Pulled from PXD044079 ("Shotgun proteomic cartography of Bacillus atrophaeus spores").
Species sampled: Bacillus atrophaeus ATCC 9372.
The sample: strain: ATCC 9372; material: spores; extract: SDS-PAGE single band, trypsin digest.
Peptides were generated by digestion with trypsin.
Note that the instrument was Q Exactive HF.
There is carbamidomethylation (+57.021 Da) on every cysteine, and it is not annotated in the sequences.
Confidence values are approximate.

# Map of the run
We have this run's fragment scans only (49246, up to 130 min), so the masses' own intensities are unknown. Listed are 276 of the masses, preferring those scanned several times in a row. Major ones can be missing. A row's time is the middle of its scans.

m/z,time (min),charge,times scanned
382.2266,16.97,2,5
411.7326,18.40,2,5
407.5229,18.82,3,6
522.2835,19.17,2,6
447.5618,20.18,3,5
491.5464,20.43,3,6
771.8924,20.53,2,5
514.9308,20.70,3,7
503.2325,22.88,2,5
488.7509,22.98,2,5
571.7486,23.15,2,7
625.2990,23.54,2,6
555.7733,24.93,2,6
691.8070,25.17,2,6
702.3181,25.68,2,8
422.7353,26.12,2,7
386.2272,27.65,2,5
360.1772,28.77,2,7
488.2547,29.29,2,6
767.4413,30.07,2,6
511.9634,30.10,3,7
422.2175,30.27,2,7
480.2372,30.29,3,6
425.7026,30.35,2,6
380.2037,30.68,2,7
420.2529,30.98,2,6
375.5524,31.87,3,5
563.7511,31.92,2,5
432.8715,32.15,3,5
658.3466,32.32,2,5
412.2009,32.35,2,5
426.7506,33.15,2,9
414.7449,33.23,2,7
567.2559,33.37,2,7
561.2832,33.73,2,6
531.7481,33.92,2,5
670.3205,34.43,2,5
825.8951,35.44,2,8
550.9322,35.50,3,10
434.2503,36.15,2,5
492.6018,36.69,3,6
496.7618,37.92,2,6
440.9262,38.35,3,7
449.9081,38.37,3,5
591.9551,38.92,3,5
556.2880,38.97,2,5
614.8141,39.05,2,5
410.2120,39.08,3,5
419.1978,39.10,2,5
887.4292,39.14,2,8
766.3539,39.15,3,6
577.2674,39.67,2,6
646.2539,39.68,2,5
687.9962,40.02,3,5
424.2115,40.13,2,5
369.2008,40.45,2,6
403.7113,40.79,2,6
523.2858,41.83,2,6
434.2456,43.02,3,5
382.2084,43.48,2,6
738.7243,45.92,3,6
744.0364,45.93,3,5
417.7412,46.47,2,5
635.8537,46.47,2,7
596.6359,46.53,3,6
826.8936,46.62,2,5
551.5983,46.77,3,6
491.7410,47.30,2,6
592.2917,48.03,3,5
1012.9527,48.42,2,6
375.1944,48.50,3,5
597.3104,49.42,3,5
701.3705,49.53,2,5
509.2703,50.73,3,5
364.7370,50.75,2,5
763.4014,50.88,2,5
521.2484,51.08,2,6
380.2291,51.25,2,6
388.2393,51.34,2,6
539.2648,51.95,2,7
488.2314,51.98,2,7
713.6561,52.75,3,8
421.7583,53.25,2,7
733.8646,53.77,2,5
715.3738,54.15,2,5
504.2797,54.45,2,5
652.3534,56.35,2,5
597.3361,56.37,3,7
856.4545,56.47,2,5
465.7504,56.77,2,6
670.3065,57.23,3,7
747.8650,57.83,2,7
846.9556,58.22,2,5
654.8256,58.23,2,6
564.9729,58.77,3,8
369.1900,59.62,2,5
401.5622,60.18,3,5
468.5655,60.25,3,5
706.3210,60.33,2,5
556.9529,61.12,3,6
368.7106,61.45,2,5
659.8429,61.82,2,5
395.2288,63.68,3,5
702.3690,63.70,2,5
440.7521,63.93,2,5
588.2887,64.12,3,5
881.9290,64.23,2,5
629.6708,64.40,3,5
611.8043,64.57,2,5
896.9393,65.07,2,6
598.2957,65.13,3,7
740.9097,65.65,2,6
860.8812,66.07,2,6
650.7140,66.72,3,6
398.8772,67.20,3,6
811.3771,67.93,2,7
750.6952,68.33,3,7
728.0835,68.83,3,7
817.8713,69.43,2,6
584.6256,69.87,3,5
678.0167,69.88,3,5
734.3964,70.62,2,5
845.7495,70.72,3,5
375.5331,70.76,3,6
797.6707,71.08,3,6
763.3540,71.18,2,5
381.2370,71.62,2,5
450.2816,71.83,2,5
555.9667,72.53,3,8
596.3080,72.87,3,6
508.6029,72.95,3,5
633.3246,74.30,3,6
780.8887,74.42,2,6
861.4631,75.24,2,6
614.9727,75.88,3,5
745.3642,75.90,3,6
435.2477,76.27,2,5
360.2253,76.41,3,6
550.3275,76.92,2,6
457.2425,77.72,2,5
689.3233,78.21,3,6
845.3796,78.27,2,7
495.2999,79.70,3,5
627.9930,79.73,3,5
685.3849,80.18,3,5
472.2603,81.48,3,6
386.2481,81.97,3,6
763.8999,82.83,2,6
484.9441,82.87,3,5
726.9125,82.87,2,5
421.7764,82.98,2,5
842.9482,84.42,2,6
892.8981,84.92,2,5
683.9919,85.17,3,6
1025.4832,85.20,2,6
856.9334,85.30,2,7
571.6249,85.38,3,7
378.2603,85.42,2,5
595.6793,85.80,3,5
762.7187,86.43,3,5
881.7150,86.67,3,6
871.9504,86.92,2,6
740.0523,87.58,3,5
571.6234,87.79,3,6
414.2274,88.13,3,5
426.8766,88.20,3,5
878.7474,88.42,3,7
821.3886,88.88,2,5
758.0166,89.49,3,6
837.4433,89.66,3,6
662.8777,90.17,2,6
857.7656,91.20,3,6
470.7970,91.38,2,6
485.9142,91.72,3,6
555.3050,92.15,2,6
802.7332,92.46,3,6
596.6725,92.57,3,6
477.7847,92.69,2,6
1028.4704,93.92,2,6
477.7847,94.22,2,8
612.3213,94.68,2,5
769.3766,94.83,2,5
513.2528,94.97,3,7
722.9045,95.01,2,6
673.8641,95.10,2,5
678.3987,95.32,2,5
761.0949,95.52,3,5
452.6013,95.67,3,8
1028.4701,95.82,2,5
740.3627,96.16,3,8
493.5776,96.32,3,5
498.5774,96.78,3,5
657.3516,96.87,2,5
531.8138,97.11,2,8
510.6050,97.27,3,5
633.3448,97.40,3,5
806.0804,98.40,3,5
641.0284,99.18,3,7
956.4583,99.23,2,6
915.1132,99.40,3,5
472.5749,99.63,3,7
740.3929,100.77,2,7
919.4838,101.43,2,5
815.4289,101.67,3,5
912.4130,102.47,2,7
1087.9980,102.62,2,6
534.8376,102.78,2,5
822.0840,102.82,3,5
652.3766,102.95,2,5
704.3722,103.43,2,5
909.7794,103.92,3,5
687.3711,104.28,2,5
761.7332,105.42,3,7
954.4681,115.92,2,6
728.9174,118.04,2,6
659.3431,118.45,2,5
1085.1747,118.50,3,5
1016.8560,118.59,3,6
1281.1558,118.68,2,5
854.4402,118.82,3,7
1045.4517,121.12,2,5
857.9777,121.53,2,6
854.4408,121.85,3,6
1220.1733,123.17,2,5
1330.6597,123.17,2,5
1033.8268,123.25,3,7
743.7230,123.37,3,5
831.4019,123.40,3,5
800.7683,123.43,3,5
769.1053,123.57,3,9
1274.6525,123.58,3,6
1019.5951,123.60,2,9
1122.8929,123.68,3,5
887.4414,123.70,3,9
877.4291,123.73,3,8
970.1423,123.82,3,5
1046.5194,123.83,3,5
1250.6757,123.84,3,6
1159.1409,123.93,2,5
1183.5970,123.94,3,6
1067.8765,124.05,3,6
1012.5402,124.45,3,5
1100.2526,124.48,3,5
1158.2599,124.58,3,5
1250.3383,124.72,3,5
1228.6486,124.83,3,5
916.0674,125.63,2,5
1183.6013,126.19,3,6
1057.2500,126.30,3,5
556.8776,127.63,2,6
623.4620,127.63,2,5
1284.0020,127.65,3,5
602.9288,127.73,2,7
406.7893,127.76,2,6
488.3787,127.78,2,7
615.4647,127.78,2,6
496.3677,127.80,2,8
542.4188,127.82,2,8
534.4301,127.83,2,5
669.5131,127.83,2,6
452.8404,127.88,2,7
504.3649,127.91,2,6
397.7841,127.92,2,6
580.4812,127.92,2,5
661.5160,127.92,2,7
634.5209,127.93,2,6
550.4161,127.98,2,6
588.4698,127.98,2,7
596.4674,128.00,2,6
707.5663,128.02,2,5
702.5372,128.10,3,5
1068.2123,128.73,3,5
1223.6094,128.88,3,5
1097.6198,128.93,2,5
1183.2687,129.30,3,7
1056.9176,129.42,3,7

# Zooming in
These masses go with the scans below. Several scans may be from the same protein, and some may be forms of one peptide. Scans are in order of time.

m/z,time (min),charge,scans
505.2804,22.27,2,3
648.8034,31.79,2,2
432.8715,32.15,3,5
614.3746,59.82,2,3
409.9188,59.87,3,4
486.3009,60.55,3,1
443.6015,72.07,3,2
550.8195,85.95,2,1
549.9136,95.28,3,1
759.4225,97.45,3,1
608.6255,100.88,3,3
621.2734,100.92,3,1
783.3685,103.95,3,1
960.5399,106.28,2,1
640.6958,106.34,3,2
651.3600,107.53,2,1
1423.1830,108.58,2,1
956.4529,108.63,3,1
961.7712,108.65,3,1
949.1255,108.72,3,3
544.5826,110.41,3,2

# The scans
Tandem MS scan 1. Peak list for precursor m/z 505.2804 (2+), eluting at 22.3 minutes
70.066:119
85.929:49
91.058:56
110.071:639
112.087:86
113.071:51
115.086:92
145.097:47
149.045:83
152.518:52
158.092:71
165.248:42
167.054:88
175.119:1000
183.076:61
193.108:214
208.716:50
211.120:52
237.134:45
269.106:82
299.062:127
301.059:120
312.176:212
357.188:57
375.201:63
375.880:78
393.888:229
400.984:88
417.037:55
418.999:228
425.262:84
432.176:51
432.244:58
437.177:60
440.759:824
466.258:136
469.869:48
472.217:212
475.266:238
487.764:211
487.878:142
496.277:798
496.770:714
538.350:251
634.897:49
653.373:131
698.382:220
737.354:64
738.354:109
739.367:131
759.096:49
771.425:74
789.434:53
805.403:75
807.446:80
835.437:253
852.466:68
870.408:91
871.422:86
Peak annotations: y1 = 175.12; y2 = 312.18; y3 = 425.26; y4 = 538.35; y5 = 653.37; y7²⁺ = 440.76; b3 = 357.19; b4 = 472.22; b6 = 698.38; b7 = 835.44; y1-NH3 = 158.09; y7-NH3²⁺ = 432.24; b2-H2O = 183.08; a7 = 807.45; prec-H2O²⁺ = 496.28; prec-NH3²⁺ = 496.77; Imm-H = 110.07; Imm-R-NH3 = 112.09
Leading candidate: EARDILHR (almost certain, 99%)
Protein: Spore peptidoglycan hydrolase (BATR1942_18690, A0ABN3ZFU9)

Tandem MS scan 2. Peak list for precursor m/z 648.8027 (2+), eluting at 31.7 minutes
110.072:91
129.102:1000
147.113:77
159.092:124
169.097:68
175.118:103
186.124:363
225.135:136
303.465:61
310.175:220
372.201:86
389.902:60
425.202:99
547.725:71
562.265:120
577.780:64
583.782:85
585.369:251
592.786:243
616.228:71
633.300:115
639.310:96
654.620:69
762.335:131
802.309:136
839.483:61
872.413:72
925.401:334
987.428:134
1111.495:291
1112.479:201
Peak annotations: y1 = 147.11; y2 = 310.18; y3 = 425.20; y4 = 562.27; y5 = 633.30; y6 = 762.34; y7 = 925.40; y8 = 1111.50; b2 = 186.12; b3 = 372.20; b7 = 872.41; b8 = 987.43; y1-H2O = 129.10; y8-NH3²⁺ = 547.73; b2-NH3 = 169.10; Imm-H = 110.07; Imm-W = 159.09
Leading candidate: GKWYEAHDYK (almost certain, 99%)
Protein: Spore peptidoglycan hydrolase (BATR1942_18690, A0ABN3ZFU9)

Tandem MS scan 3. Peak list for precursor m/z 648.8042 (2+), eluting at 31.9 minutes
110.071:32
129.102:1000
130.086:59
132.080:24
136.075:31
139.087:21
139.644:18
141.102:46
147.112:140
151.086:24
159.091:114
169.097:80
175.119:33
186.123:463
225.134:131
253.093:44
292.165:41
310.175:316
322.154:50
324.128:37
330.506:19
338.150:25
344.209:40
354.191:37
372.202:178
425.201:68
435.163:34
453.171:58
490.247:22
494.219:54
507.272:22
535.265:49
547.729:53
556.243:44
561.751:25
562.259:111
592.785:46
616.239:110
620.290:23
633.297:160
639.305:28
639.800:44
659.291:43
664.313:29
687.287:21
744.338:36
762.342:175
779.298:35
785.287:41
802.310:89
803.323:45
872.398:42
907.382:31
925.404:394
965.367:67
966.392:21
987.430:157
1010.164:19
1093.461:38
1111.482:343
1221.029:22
Same precursor as scan 2 and at about the same time. The peaks in common include scan 2's y1, y2, y3, y4, y5, y6, y7 and y8.
Peak annotations: y1 = 147.11; y2 = 310.18; y3 = 425.20; y4 = 562.26; y5 = 633.30; y6 = 762.34; y7 = 925.40; y8 = 1111.48; y8²⁺ = 556.24; y9²⁺ = 620.29; b2 = 186.12; b3 = 372.20; b4 = 535.27; b5 = 664.31; b7 = 872.40; b8 = 987.43; b8²⁺ = 494.22; y1-H2O = 129.10; y1-NH3 = 130.09; y2-H2O = 292.17; y8-H2O = 1093.46; y8-NH3²⁺ = 547.73; b2-NH3 = 169.10; b3-H2O = 354.19; a3 = 344.21; a4 = 507.27; prec-H2O²⁺ = 639.80; HD internal = 253.09; AHD internal = 324.13; EAHD internal = 453.17; Imm-H = 110.07; Imm-Y = 136.08; Imm-W = 159.09
Leading candidate: GKWYEAHDYK (almost certain, 99%)
Protein: Spore peptidoglycan hydrolase (BATR1942_18690, A0ABN3ZFU9)

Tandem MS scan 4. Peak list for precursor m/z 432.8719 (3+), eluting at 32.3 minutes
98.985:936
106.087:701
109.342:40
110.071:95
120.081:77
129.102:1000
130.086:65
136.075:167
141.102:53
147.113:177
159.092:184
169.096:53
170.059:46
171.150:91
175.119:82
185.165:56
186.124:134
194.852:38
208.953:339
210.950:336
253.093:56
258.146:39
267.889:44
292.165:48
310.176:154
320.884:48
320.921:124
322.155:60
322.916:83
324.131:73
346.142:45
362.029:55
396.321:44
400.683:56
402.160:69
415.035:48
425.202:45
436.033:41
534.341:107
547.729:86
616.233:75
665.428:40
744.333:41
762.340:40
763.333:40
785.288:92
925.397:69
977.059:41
Same neutral mass as scan 3, in a different charge state and at about the same time. Recurring here: scan 3's b2, y1, y2, y3, y6 and y7.
Peak annotations: y1 = 147.11; y2 = 310.18; y3 = 425.20; y6 = 762.34; y7 = 925.40; b2 = 186.12; y1-H2O = 129.10; y1-NH3 = 130.09; y2-H2O = 292.17; y6-H2O = 744.33; y8-NH3²⁺ = 547.73; b2-NH3 = 169.10; AHD internal = 324.13; Imm-H = 110.07; Imm-Y = 136.08; Imm-W = 159.09
Leading candidate: GKWYEAHDYK (almost certain, 99%)
Protein: Spore peptidoglycan hydrolase (BATR1942_18690, A0ABN3ZFU9)

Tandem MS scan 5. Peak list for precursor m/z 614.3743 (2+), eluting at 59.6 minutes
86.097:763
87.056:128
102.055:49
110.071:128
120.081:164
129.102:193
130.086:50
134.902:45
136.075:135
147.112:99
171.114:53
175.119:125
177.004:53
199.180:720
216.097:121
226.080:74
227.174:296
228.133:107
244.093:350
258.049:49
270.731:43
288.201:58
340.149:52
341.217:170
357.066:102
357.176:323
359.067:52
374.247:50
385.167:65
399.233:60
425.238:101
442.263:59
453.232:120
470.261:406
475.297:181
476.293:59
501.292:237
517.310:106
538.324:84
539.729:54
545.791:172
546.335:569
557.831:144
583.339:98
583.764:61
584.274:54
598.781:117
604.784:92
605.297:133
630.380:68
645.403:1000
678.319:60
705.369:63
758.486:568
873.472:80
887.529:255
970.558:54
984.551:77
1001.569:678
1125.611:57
Peak annotations: y1 = 147.11; y3 = 374.25; y4 = 475.30; y5 = 546.34; y6 = 645.40; y7 = 758.49; y8 = 887.53; y9 = 1001.57; y9²⁺ = 501.29; y10²⁺ = 557.83; b2 = 227.17; b3 = 341.22; b4 = 470.26; b5 = 583.34; y1-H2O = 129.10; y1-NH3 = 130.09; y9-NH3 = 984.55; b4-NH3 = 453.23; a2 = 199.18; a4 = 442.26; VA internal = 171.11; NE-CO internal = 216.10; NE-H2O internal = 226.08; LN internal = 228.13; NE internal = 244.09; LNE internal = 357.18; Imm-L/I = 86.10; Imm-N = 87.06; Imm-E = 102.06
Leading candidate: LLNEIVATARK (almost certain, 99%)
Protein: Spore peptidoglycan hydrolase (BATR1942_18690, A0ABN3ZFU9)

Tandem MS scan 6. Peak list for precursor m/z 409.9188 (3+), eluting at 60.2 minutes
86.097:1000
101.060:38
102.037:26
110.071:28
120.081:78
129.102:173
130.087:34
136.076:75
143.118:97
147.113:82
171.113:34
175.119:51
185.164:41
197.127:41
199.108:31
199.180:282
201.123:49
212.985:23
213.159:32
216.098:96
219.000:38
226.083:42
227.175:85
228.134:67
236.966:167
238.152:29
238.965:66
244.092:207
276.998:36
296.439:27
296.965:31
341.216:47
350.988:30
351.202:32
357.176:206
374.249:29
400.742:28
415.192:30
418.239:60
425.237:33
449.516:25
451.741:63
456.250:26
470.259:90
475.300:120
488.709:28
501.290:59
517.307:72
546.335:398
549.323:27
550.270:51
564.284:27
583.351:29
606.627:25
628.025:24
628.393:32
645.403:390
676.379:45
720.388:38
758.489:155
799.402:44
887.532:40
Same neutral mass as scan 5, in a different charge state. Shared peaks include scan 5's y1, y3, y4, y5, y6, y7, y8 and y9²⁺.
Peak annotations: y1 = 147.11; y3 = 374.25; y4 = 475.30; y4²⁺ = 238.15; y5 = 546.34; y6 = 645.40; y7 = 758.49; y8 = 887.53; y9²⁺ = 501.29; b2 = 227.18; b3 = 341.22; b4 = 470.26; b5 = 583.35; y1-H2O = 129.10; y1-NH3 = 130.09; y10-NH3²⁺ = 549.32; a2 = 199.18; VA-CO internal = 143.12; VA internal = 171.11; IV-CO internal = 185.16; IV internal = 213.16; NE-CO internal = 216.10; NE-H2O internal = 226.08; LN internal = 228.13; NE internal = 244.09; LNE internal = 357.18; Imm-L/I = 86.10
Leading candidate: LLNEIVATARK (almost certain, 99%)
Protein: Spore peptidoglycan hydrolase (BATR1942_18690, A0ABN3ZFU9)

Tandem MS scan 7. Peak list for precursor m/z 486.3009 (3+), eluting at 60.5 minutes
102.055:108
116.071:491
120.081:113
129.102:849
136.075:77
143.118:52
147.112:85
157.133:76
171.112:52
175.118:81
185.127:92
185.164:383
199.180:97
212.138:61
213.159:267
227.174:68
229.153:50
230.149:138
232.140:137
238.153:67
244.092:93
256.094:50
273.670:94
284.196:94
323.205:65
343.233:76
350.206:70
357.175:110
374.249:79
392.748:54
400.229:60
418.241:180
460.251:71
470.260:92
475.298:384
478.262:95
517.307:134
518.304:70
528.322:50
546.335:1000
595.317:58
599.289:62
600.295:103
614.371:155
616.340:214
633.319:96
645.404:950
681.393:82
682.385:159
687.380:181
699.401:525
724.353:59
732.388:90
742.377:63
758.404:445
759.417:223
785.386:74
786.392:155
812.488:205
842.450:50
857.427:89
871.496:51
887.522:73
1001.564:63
Compared with scan 6, this peptide measures about 229.15 Da heavier. Shared peaks include scan 6's y1, y3, y4, y4²⁺, y5, y6 and y8. Moved by the same mass: that scan's b4 to 699.40 (b6 here), b5 to 812.49 (b7 here).
Peak annotations: y1 = 147.11; y3 = 374.25; y4 = 475.30; y4²⁺ = 238.15; y5 = 546.34; y5²⁺ = 273.67; y6 = 645.40; y6²⁺ = 323.21; y8 = 887.52; y9 = 1001.56; y11²⁺ = 614.37; b2 = 230.15; b3 = 343.23; b6 = 699.40; b6²⁺ = 350.21; b7 = 812.49; y1-H2O = 129.10; y5-H2O = 528.32; b2-H2O = 212.14; b6-H2O = 681.39; b6-NH3 = 682.39; VA-CO internal = 143.12; VA internal = 171.11; IV-CO internal = 185.16; LL-CO internal = 199.18; IV internal = 213.16; LL internal = 227.17; NE internal = 244.09; IVA internal = 284.20; LNE internal = 357.18; ATAR internal = 400.23; LLNE internal = 470.26; Imm-E = 102.06
Leading candidate: TKLLNEIVATARK (almost certain, 99%)
Protein: Spore peptidoglycan hydrolase (BATR1942_18690, A0ABN3ZFU9)

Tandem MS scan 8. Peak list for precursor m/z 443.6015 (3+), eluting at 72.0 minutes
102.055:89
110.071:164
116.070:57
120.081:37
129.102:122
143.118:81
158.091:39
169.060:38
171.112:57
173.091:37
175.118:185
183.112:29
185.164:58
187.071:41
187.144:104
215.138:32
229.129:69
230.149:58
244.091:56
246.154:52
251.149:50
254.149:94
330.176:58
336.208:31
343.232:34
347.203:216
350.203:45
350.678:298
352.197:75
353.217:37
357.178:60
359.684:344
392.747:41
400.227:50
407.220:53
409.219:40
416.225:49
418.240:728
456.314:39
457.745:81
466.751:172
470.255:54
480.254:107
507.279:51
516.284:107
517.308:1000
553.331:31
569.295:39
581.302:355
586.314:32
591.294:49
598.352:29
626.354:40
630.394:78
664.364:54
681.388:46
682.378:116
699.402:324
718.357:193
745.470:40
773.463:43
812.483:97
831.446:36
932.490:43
Relative to scan 7, the neutral mass is about 128.10 Da lighter. Shared peaks include that scan's b2, b3, b6, b6²⁺ and b7. Moved by the same mass: scan 7's y3 to 246.15 (y2 here), y4 to 347.20 (y3 here), y5 to 418.24 (y4 here), y6 to 517.31 (y5 here).
Peak annotations: y1 = 175.12; y2 = 246.15; y3 = 347.20; y4 = 418.24; y5 = 517.31; y6 = 630.39; b2 = 230.15; b3 = 343.23; b4 = 456.31; b6 = 699.40; b6²⁺ = 350.20; b7 = 812.48; y1-NH3 = 158.09; y2-NH3 = 229.13; y3-NH3 = 330.18; y4-H2O = 400.23; b5-NH3 = 553.33; b6-H2O = 681.39; b6-NH3 = 682.38; VA-CO internal = 143.12; VA internal = 171.11; AT internal = 173.09; NE internal = 244.09; LNE internal = 357.18; Imm-E = 102.06
Leading candidate: TKLLNEIVATAR (almost certain, 99%)
Protein: Spore peptidoglycan hydrolase (BATR1942_18690, A0ABN3ZFU9)
Likely interfering peptide: EGIVTLHTAFSR [z=3] - b2 = 187.07; y3 = 409.22; y4 = 480.25; y5 = 581.30; y6 = 718.36; y7 = 831.45; y8 = 932.49

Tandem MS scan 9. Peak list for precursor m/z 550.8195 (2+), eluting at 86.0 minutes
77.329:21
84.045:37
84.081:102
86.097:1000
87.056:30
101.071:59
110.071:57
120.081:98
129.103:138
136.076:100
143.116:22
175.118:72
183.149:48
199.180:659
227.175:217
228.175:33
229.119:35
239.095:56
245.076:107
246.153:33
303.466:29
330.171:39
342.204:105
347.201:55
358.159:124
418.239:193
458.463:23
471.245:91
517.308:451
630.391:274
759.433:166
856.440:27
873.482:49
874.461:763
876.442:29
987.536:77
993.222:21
Compared with scan 8, this peptide measures about 228.16 Da lighter. Recurring here: that scan's y1, y2, y3, y4, y5 and y6. Moved by the same mass: that scan's b6 to 471.25 (b4 here).
Peak annotations: y1 = 175.12; y2 = 246.15; y3 = 347.20; y4 = 418.24; y5 = 517.31; y6 = 630.39; y7 = 759.43; y8 = 874.46; y9 = 987.54; b2 = 227.18; b3 = 342.20; b4 = 471.25; y3-NH3 = 330.17; y8-H2O = 856.44; a2 = 199.18; LN(deam) internal = 229.12; N(deam)E internal = 245.08; LN(deam)E internal = 358.16; Imm-E-H2O = 84.05; Imm-L/I = 86.10
Leading candidate: LLN(deam)EIVATAR (almost certain, 99%)
Protein: Spore peptidoglycan hydrolase (BATR1942_18690, A0ABN3ZFU9)

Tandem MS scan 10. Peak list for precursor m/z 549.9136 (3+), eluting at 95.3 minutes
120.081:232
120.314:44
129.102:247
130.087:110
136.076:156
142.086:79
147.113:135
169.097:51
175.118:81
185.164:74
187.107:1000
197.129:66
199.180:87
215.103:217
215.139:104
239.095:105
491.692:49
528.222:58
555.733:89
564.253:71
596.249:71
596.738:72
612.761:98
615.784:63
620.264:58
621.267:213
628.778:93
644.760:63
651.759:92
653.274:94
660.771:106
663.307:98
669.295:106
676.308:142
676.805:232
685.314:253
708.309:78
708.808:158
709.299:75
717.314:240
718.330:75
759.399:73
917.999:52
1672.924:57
Peak annotations: y1 = 147.11; y10²⁺ = 596.25; y11²⁺ = 660.77; y12²⁺ = 717.31; b2 = 215.10; y1-H2O = 129.10; y1-NH3 = 130.09; y10-CH4SO²⁺ = 564.25; y11-CH4SO²⁺ = 628.78; y11-H2O²⁺ = 651.76; y12-CH4SO²⁺ = 685.31; y12-H2O²⁺ = 708.31; y12-NH3²⁺ = 708.81; a2 = 187.11; PA internal = 169.10; LT-H2O internal = 197.13; LT internal = 215.14; Imm-Y = 136.08
Leading candidate: DVIEYALTEM(ox)PANK with a calcium ion in place of two protons (+37.947 Da) (unlocalised) (about even, 40%); something unlisted (about even, 60%)
Protein: Spore peptidoglycan hydrolase (BATR1942_18690, A0ABN3ZFU9), if the peptide is right

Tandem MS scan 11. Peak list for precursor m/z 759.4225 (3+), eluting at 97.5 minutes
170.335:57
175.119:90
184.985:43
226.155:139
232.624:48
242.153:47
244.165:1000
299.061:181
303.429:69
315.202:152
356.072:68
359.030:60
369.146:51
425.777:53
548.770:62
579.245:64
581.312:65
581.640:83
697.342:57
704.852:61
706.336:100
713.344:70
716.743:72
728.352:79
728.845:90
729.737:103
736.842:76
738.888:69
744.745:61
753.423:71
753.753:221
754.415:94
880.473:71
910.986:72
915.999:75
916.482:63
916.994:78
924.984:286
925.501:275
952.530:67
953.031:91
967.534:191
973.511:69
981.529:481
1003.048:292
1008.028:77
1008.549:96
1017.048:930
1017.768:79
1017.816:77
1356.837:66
Peak annotations: y2 = 244.17; y3 = 315.20; b12²⁺ = 738.89; b16²⁺ = 924.98; b17²⁺ = 981.53; b18²⁺ = 1017.05; y2-H2O = 226.16; b16-NH3²⁺ = 916.48; prec-H2O³⁺ = 753.42
Leading candidate: EARDILHREGWLISTALAPK (about even, 60%); something unlisted (about even, 40%)
Protein: Spore peptidoglycan hydrolase (BATR1942_18690, A0ABN3ZFU9), if the peptide is right

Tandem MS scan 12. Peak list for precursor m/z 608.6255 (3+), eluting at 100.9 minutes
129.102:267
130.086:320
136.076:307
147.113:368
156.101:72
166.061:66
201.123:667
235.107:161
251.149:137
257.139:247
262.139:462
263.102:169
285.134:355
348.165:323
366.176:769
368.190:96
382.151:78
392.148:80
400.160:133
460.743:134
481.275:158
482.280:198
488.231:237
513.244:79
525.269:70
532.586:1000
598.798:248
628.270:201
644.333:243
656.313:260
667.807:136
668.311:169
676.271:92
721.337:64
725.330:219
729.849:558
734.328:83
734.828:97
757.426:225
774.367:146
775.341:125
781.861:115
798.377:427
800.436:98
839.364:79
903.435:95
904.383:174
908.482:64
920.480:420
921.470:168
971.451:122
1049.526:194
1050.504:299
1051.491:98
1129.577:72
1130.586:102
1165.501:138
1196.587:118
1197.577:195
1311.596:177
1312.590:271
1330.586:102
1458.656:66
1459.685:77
Peak annotations: y1 = 147.11; y2 = 262.14; y4 = 488.23; y5 = 644.33; y6 = 757.43; y7 = 920.48; y7²⁺ = 460.74; y8 = 1049.53; y8²⁺ = 525.27; y9 = 1196.59; y9²⁺ = 598.80; y10²⁺ = 656.31; y11²⁺ = 729.85; y12²⁺ = 798.38; y12³⁺ = 532.59; b3 = 366.18; b4 = 513.24; b5 = 628.27; b6 = 775.34; b7 = 904.38; b12²⁺ = 781.86; y1-H2O = 129.10; y1-NH3 = 130.09; y11-NH3²⁺ = 721.34; b3-H2O = 348.17; a2 = 201.12; FD-CO internal = 235.11; IH internal = 251.15; HF-CO internal = 257.14; FD internal = 263.10; HF internal = 285.13; HFD internal = 400.16; Imm-Y = 136.08
Leading candidate: DIHFDFEYLRPEDK (almost certain, 99%)
Protein: Spore peptidoglycan hydrolase (BATR1942_18690, A0ABN3ZFU9)

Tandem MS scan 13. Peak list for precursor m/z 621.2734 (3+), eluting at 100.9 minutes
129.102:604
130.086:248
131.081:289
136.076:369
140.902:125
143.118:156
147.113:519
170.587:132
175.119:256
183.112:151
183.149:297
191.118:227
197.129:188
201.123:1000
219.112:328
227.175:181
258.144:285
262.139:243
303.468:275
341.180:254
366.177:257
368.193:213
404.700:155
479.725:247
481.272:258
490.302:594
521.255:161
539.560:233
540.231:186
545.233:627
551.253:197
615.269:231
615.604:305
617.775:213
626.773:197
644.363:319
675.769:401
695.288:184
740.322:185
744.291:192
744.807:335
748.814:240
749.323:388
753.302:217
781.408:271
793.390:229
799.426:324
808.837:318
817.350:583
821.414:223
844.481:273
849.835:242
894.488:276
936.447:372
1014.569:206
Peak annotations: y1 = 147.11; y2 = 262.14; y7²⁺ = 479.73; y9²⁺ = 617.78; y11²⁺ = 748.81; y12²⁺ = 817.35; y12³⁺ = 545.23; b3 = 366.18; y1-H2O = 129.10; y1-NH3 = 130.09; y12-NH3²⁺ = 808.84; b13-NH3²⁺ = 849.84; a2 = 201.12; prec-H2O³⁺ = 615.27; prec-NH3³⁺ = 615.60; Imm-Y = 136.08
Leading candidate: DIHFDFEYLRPEDK + a calcium ion in place of two protons (+37.947 Da) (site open) (about even, 40%); something unlisted (about even, 60%)
Protein: Spore peptidoglycan hydrolase (BATR1942_18690, A0ABN3ZFU9), if the peptide is right

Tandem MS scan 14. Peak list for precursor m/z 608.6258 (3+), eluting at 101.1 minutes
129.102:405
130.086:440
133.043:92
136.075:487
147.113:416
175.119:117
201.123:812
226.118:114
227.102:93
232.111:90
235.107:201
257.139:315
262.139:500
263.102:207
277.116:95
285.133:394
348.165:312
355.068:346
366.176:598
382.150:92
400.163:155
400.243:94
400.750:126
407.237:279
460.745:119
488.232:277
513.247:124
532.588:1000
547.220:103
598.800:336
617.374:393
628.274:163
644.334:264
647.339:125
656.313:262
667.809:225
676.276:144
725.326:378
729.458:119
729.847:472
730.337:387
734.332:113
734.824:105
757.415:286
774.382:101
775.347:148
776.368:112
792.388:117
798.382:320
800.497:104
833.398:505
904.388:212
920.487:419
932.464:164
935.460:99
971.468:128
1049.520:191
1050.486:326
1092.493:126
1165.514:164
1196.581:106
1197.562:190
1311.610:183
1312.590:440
The same precursor as scan 12 and at about the same time. Shared peaks include scan 12's y7²⁺, y8, y9, y9²⁺, y10²⁺, y11²⁺, y12²⁺ and y12³⁺.
Peak annotations: y1 = 147.11; y2 = 262.14; y4 = 488.23; y5 = 644.33; y6 = 757.42; y7 = 920.49; y7²⁺ = 460.75; y8 = 1049.52; y9 = 1196.58; y9²⁺ = 598.80; y10 = 1311.61; y10²⁺ = 656.31; y11²⁺ = 729.85; y12²⁺ = 798.38; y12³⁺ = 532.59; b3 = 366.18; b4 = 513.25; b5 = 628.27; b6 = 775.35; b7 = 904.39; y1-H2O = 129.10; y1-NH3 = 130.09; b3-H2O = 348.17; a2 = 201.12; PE internal = 227.10; FD-CO internal = 235.11; HF-CO internal = 257.14; FD internal = 263.10; FE internal = 277.12; HF internal = 285.13; HFD internal = 400.16; Imm-Y = 136.08
Leading candidate: DIHFDFEYLRPEDK (almost certain, 99%)
Protein: Spore peptidoglycan hydrolase (BATR1942_18690, A0ABN3ZFU9)
Likely interfering peptide: HGIVPIICVGETLEER [z=3] - y1 = 175.12; b4 = 407.24; b6 = 617.37; y7 = 833.40; y8 = 932.46; y9 = 1092.49

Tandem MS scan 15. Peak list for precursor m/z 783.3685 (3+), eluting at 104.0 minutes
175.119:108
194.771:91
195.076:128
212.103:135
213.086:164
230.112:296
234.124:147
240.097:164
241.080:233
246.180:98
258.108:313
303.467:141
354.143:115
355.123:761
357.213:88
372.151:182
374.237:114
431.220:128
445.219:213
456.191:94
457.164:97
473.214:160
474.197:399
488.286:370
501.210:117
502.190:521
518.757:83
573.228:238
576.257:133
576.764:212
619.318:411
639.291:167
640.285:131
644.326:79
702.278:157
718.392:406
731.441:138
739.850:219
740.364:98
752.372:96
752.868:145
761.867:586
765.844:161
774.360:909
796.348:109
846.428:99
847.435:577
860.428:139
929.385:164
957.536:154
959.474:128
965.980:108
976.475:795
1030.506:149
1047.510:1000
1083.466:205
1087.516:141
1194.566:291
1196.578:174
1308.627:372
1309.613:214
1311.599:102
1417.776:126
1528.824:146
Peak annotations: y5 = 644.33; y9 = 1196.58; y10 = 1311.60; b5 = 639.29; b6 = 752.37; b7²⁺ = 445.22; b8²⁺ = 518.76; b9²⁺ = 576.26; b9²⁺+i = 576.76
Leading candidate: YGFRDIHFDFEYLRPEDK picked at isotope +1 (less likely, 35%); something unlisted (more likely than not, 65%)
Protein: Spore peptidoglycan hydrolase (BATR1942_18690, A0ABN3ZFU9), if the peptide is right

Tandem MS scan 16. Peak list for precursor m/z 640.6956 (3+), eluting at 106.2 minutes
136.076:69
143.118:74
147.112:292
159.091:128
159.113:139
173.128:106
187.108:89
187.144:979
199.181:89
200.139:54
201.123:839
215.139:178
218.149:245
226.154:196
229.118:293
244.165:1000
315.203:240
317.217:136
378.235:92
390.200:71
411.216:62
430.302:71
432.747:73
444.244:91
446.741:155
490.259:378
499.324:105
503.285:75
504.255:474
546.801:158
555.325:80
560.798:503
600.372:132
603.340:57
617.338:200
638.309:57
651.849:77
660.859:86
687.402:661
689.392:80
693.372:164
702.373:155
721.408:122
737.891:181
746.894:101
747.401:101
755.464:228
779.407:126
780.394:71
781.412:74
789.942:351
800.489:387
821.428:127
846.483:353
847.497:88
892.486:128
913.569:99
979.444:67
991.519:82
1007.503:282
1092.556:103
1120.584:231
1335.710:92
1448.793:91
Peak annotations: y1 = 147.11; y2 = 244.17; y3 = 315.20; y5 = 499.32; y6 = 600.37; y7 = 687.40; y8 = 800.49; y9 = 913.57; y13²⁺ = 721.41; y14²⁺ = 789.94; y15²⁺ = 846.48; b2 = 229.12; b7 = 821.43; b7²⁺ = 411.22; b8 = 1007.50; b8²⁺ = 504.26; b9 = 1120.58; b9²⁺ = 560.80; b10²⁺ = 617.34; b11²⁺ = 660.86; b13²⁺ = 746.89; y2-H2O = 226.15; b11-H2O²⁺ = 651.85; b12-H2O²⁺ = 702.37; b13-H2O²⁺ = 737.89; a2 = 201.12; Imm-W = 159.09; b13²⁺+i = 747.40
Leading candidate: DILHREGWLISTALAPK (almost certain, 99%)
Protein: Spore peptidoglycan hydrolase (BATR1942_18690, A0ABN3ZFU9)

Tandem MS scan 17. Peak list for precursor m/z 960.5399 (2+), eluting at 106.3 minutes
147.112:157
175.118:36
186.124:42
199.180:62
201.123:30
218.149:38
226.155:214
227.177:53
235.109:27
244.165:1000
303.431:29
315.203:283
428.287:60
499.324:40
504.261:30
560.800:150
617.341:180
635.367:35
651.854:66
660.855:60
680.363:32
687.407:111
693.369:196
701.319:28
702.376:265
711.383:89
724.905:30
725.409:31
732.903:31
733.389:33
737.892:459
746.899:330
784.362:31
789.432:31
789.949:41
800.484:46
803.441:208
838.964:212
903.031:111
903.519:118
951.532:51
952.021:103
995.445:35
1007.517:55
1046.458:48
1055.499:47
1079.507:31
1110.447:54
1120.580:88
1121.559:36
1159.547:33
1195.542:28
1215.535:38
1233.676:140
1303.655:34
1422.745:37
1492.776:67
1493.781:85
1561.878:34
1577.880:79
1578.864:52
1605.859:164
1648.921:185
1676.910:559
Same neutral mass as scan 16, in a different charge state and at about the same time. The peaks in common include that scan's b13²⁺, y1, y2, y3, y5, y7, y8 and y14²⁺.
Peak annotations: y1 = 147.11; y2 = 244.17; y3 = 315.20; y4 = 428.29; y5 = 499.32; y7 = 687.41; y8 = 800.48; y14 = 1578.86; y14²⁺ = 789.95; y16²⁺ = 903.03; b5 = 635.37; b8 = 1007.52; b8²⁺ = 504.26; b9 = 1120.58; b9²⁺ = 560.80; b10 = 1233.68; b10²⁺ = 617.34; b11²⁺ = 660.86; b12²⁺ = 711.38; b13 = 1492.78; b13²⁺ = 746.90; b14 = 1605.86; b14²⁺ = 803.44; b15 = 1676.91; b15²⁺ = 838.96; y2-H2O = 226.16; y14-NH3 = 1561.88; b11-NH3 = 1303.66; b11-H2O²⁺ = 651.85; b12-H2O²⁺ = 702.38; b13-H2O²⁺ = 737.89; a2 = 201.12; a14 = 1577.88; a15 = 1648.92; prec-H2O²⁺ = 951.53; prec-NH3²⁺ = 952.02; IL-CO internal = 199.18; IL internal = 227.18; b13+i = 1493.78
Leading candidate: DILHREGWLISTALAPK (almost certain, 99%)
Protein: Spore peptidoglycan hydrolase (BATR1942_18690, A0ABN3ZFU9)

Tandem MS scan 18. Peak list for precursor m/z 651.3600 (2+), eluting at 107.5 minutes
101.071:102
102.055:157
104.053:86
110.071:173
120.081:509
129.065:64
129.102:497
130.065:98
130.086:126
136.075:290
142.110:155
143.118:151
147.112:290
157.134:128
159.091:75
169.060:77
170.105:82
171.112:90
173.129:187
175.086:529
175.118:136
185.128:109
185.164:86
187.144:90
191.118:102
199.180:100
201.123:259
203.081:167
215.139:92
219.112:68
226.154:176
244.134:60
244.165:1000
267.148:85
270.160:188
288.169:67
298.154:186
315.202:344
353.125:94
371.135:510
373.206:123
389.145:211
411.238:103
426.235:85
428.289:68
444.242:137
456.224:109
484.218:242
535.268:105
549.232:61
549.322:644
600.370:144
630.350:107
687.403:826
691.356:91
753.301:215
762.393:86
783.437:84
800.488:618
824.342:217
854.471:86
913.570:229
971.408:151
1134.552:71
Against scan 16, the neutral mass is about 618.36 Da lighter. The peaks in common include scan 16's y1, y2, y3, y6, y7, y8 and y9. Moved by the same mass: that scan's b8 to 389.15 (b3 here).
Peak annotations: y1 = 147.11; y2 = 244.17; y3 = 315.20; y4 = 428.29; y6 = 600.37; y7 = 687.40; y8 = 800.49; y9 = 913.57; b3 = 389.15; y1-H2O = 129.10; y1-NH3 = 130.09; y2-H2O = 226.15; y10-H2O²⁺ = 549.32; b2-H2O = 169.06; b3-H2O = 371.14; b4-H2O = 484.22; a1 = 102.06; AL-CO internal = 157.13; IS-CO internal = 173.13; AL internal = 185.13; IS internal = 201.12; ISTA internal = 373.21; Imm-W = 159.09
Leading candidate: EGW(ox)LISTALAPK (more likely than not, 75%); something unlisted (less likely, 25%)
Protein: Spore peptidoglycan hydrolase (BATR1942_18690, A0ABN3ZFU9), if the peptide is right

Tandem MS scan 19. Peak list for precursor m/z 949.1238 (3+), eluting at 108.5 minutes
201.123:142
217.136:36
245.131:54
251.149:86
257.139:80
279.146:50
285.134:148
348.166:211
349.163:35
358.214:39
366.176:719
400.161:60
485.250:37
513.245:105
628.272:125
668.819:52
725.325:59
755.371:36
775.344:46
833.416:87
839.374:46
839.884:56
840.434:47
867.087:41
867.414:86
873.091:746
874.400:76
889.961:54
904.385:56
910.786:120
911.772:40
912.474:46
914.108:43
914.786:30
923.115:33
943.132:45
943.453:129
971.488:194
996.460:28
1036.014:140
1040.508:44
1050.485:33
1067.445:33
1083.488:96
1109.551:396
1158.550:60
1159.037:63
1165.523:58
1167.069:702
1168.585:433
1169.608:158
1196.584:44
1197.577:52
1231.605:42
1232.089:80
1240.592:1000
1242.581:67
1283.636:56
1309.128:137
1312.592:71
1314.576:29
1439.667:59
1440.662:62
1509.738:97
Compared with scan 14, the neutral mass is about 1021.49 Da heavier. Shared peaks include that scan's b3, b4, b5, b6 and b7. Moved by the same mass, divided by the ion's charge: that scan's y2 to 1283.64 (y10 here), y4 to 1509.74 (y12 here), y7²⁺ to 971.49 (y15²⁺ here), y9²⁺ to 1109.55 (y17²⁺ here), y10²⁺ to 1167.07 (y18²⁺ here).
Peak annotations: y6 = 840.43; y8 = 1040.51; y10 = 1283.64; y12 = 1509.74; y12²⁺ = 755.37; y13²⁺ = 833.42; y14²⁺ = 889.96; y15²⁺ = 971.49; y16²⁺ = 1036.01; y17²⁺ = 1109.55; y18²⁺ = 1167.07; y19²⁺ = 1240.59; y20²⁺ = 1309.13; y20³⁺ = 873.09; y21³⁺ = 910.79; b3 = 366.18; b4 = 513.25; b5 = 628.27; b6 = 775.34; b7 = 904.39; b8 = 1067.45; b10²⁺ = 668.82; b13²⁺ = 839.37; y18-NH3²⁺ = 1158.55; y19-H2O²⁺ = 1231.61; y19-NH3²⁺ = 1232.09; b3-H2O = 348.17; a2 = 201.12; a4 = 485.25; prec-H2O³⁺ = 943.13; prec-NH3³⁺ = 943.45; IH internal = 251.15; HF-CO internal = 257.14; HF internal = 285.13; HFD internal = 400.16
Leading candidate: DIHFDFEYLRPEDKEAYNQFLR (almost certain, 99%)
Protein: Spore peptidoglycan hydrolase (BATR1942_18690, A0ABN3ZFU9)

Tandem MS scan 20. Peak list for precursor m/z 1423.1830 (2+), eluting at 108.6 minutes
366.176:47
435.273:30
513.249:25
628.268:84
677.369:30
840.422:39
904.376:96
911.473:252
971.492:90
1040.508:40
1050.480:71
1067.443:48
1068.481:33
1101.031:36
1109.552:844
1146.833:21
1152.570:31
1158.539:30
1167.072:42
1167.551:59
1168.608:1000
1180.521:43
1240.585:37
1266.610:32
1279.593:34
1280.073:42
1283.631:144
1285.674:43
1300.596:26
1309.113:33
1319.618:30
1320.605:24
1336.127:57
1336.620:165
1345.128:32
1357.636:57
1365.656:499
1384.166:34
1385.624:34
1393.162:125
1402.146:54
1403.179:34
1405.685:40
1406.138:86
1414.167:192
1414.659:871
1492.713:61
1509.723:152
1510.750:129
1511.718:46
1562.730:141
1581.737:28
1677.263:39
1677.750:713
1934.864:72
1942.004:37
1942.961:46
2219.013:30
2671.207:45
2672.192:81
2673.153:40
Same neutral mass as scan 19, at another charge and at about the same time. Shared peaks include scan 19's y8, y10, y12, y15²⁺, y17²⁺, y18²⁺, y19²⁺ and y20²⁺.
Peak annotations: y3 = 435.27; y5 = 677.37; y6 = 840.42; y7 = 911.47; y8 = 1040.51; y9 = 1168.61; y10 = 1283.63; y12 = 1509.72; y15 = 1942.00; y15²⁺ = 971.49; y17²⁺ = 1109.55; y18²⁺ = 1167.07; y19²⁺ = 1240.59; y20²⁺ = 1309.11; y21²⁺ = 1365.66; b3 = 366.18; b4 = 513.25; b5 = 628.27; b7 = 904.38; b8 = 1067.44; b9 = 1180.52; b10 = 1336.62; b12 = 1562.73; b13 = 1677.75; b15 = 1934.86; b20²⁺ = 1279.59; b21 = 2671.21; b21²⁺ = 1336.13; y10-NH3 = 1266.61; y12-NH3 = 1492.71; y17-NH3²⁺ = 1101.03; y18-NH3²⁺ = 1158.54; y20-NH3²⁺ = 1300.60; b10-NH3 = 1319.62; prec-H2O²⁺ = 1414.17; prec-NH3²⁺ = 1414.66; b21+i = 2672.19
Leading candidate: DIHFDFEYLRPEDKEAYNQFLR (almost certain, 99%)
Protein: Spore peptidoglycan hydrolase (BATR1942_18690, A0ABN3ZFU9)

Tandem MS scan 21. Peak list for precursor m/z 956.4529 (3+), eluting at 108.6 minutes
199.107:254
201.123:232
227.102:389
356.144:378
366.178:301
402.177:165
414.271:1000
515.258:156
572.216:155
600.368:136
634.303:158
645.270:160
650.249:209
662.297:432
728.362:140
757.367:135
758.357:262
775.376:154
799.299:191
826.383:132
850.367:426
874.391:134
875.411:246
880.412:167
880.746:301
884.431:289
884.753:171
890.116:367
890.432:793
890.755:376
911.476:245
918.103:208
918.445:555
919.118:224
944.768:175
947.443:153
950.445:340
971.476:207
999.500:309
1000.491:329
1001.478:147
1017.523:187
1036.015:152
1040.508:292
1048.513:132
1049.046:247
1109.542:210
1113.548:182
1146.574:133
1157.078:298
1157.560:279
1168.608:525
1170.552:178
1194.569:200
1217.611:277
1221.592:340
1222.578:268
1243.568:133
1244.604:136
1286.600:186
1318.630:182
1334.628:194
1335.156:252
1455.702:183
Peak annotations: y7 = 911.48; y8 = 1040.51; y9 = 1168.61; y15²⁺ = 971.48; y16²⁺ = 1036.02; y17²⁺ = 1109.54; y20³⁺ = 880.41; y21³⁺ = 918.10; b3 = 366.18; b5 = 650.25; b13²⁺ = 850.37; a2 = 201.12; prec-H2O³⁺ = 950.45; y20³⁺+i = 880.75; y21³⁺+i = 918.45
Leading candidate: DIHFDFEYLRPEDKEAYNQFLR, carrying a sodium ion in place of a proton (+21.982 Da) at an undetermined site (about even, 40%); something unlisted (about even, 60%)
Protein: Spore peptidoglycan hydrolase (BATR1942_18690, A0ABN3ZFU9), if the peptide is right

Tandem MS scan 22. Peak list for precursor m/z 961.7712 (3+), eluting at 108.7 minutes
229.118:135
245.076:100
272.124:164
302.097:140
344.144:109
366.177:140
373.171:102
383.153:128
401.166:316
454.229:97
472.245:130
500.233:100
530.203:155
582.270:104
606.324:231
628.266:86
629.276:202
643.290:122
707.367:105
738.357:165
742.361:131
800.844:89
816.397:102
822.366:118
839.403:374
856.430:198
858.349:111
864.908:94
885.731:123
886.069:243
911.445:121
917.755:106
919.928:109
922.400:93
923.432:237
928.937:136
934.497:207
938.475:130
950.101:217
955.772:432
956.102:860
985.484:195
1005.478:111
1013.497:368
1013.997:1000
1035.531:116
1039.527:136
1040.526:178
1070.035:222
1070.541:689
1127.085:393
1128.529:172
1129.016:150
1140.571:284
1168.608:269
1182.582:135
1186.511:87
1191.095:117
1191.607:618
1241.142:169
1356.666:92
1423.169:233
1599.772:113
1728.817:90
Peak annotations: y8 = 1040.53; y9 = 1168.61; y17²⁺ = 1128.53; y20³⁺ = 885.73; y21³⁺ = 923.43; b2 = 229.12; b3 = 366.18; b5 = 628.27; b12²⁺ = 800.84; b13²⁺ = 858.35; b14²⁺ = 922.40; prec-H2O³⁺ = 955.77; prec-NH3³⁺ = 956.10; y20³⁺+i = 886.07
Leading candidate: DIHFDFEYLRPEDKEAYNQFLR, carrying a calcium ion in place of two protons (+37.947 Da) at an undetermined site (about even, 40%); something unlisted (about even, 60%)
Protein: Spore peptidoglycan hydrolase (BATR1942_18690, A0ABN3ZFU9), if the peptide is right

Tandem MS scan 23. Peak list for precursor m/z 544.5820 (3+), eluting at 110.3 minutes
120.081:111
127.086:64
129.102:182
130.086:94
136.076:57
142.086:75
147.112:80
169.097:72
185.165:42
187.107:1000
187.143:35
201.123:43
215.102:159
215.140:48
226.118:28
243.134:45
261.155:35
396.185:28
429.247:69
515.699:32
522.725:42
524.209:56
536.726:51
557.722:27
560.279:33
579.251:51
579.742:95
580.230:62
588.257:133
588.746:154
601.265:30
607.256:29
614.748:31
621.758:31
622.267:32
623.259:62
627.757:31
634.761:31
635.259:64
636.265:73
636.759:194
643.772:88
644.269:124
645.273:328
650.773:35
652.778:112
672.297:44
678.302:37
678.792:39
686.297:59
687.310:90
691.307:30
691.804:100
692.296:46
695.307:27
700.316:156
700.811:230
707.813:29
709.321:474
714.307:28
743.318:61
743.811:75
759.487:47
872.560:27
Peak annotations: y1 = 147.11; y2 = 261.16; y4 = 429.25; y5 = 560.28; y10²⁺ = 588.26; y11²⁺ = 652.78; y12²⁺ = 709.32; b2 = 215.10; y1-H2O = 129.10; y1-NH3 = 130.09; y10-H2O²⁺ = 579.25; y10-NH3²⁺ = 579.74; y11-H2O²⁺ = 643.77; y11-NH3²⁺ = 644.27; y12-H2O²⁺ = 700.32; y12-NH3²⁺ = 700.81; a2 = 187.11; PA internal = 169.10; LT-CO internal = 187.14; LT internal = 215.14; IE internal = 243.13; Imm-Y = 136.08
Leading candidate: DVIEYALTEMPANK with a calcium ion in place of two protons (+37.947 Da); the site is not settled (highly likely, 90%)
Protein: Spore peptidoglycan hydrolase (BATR1942_18690, A0ABN3ZFU9)

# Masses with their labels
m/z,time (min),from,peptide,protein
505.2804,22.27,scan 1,EARDILHR,Spore peptidoglycan hydrolase (A0ABN3ZFU9)
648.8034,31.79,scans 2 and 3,GKWYEAHDYK,Spore peptidoglycan hydrolase (A0ABN3ZFU9)
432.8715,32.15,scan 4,GKWYEAHDYK,Spore peptidoglycan hydrolase (A0ABN3ZFU9)
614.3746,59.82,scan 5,LLNEIVATARK,Spore peptidoglycan hydrolase (A0ABN3ZFU9)
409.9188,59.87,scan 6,LLNEIVATARK,Spore peptidoglycan hydrolase (A0ABN3ZFU9)
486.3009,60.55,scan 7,TKLLNEIVATARK,Spore peptidoglycan hydrolase (A0ABN3ZFU9)
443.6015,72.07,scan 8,TKLLNEIVATAR,Spore peptidoglycan hydrolase (A0ABN3ZFU9)
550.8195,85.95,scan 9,LLN(deam)EIVATAR,Spore peptidoglycan hydrolase (A0ABN3ZFU9)
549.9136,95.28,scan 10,"DVIEYALTEM(ox)PANK and a calcium ion in place of two protons (+37.947 Da), position not fixed by the fragments (only a guess)","Spore peptidoglycan hydrolase (A0ABN3ZFU9), if the peptide is right"
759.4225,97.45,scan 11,EARDILHREGWLISTALAPK (uncertain),"Spore peptidoglycan hydrolase (A0ABN3ZFU9), if the peptide is right"
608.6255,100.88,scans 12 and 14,DIHFDFEYLRPEDK,Spore peptidoglycan hydrolase (A0ABN3ZFU9)
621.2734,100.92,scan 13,DIHFDFEYLRPEDK with a calcium ion in place of two protons (+37.947 Da) (unlocalised) (only a guess),"Spore peptidoglycan hydrolase (A0ABN3ZFU9), if the peptide is right"
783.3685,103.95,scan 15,YGFRDIHFDFEYLRPEDK picked at isotope +1 (only a guess),"Spore peptidoglycan hydrolase (A0ABN3ZFU9), if the peptide is right"
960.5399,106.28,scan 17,DILHREGWLISTALAPK,Spore peptidoglycan hydrolase (A0ABN3ZFU9)
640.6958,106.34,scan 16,DILHREGWLISTALAPK,Spore peptidoglycan hydrolase (A0ABN3ZFU9)
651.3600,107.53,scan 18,EGW(ox)LISTALAPK (uncertain),"Spore peptidoglycan hydrolase (A0ABN3ZFU9), if the peptide is right"
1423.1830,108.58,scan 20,DIHFDFEYLRPEDKEAYNQFLR,Spore peptidoglycan hydrolase (A0ABN3ZFU9)
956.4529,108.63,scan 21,"DIHFDFEYLRPEDKEAYNQFLR and a sodium ion in place of a proton (+21.982 Da), position not fixed by the fragments (only a guess)","Spore peptidoglycan hydrolase (A0ABN3ZFU9), if the peptide is right"
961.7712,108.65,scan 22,DIHFDFEYLRPEDKEAYNQFLR with a calcium ion in place of two protons (+37.947 Da); the site is not settled (only a guess),"Spore peptidoglycan hydrolase (A0ABN3ZFU9), if the peptide is right"
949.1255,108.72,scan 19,DIHFDFEYLRPEDKEAYNQFLR,Spore peptidoglycan hydrolase (A0ABN3ZFU9)
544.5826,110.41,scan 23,"DVIEYALTEMPANK, carrying a calcium ion in place of two protons (+37.947 Da) at an undetermined site",Spore peptidoglycan hydrolase (A0ABN3ZFU9)

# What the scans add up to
- Scans 1, 2, 3, 4, 5, 6, 7, 8, 9, 12, 14, 16, 17, 19, 20 and 23: 10 peptides of Spore peptidoglycan hydrolase (BATR1942_18690, A0ABN3ZFU9). These scans cover residues 189-201, 206-247, 254-263 and 297-310 of its 426 residues. Scans 10, 11, 13, 15, 18, 21 and 22 may belong here too.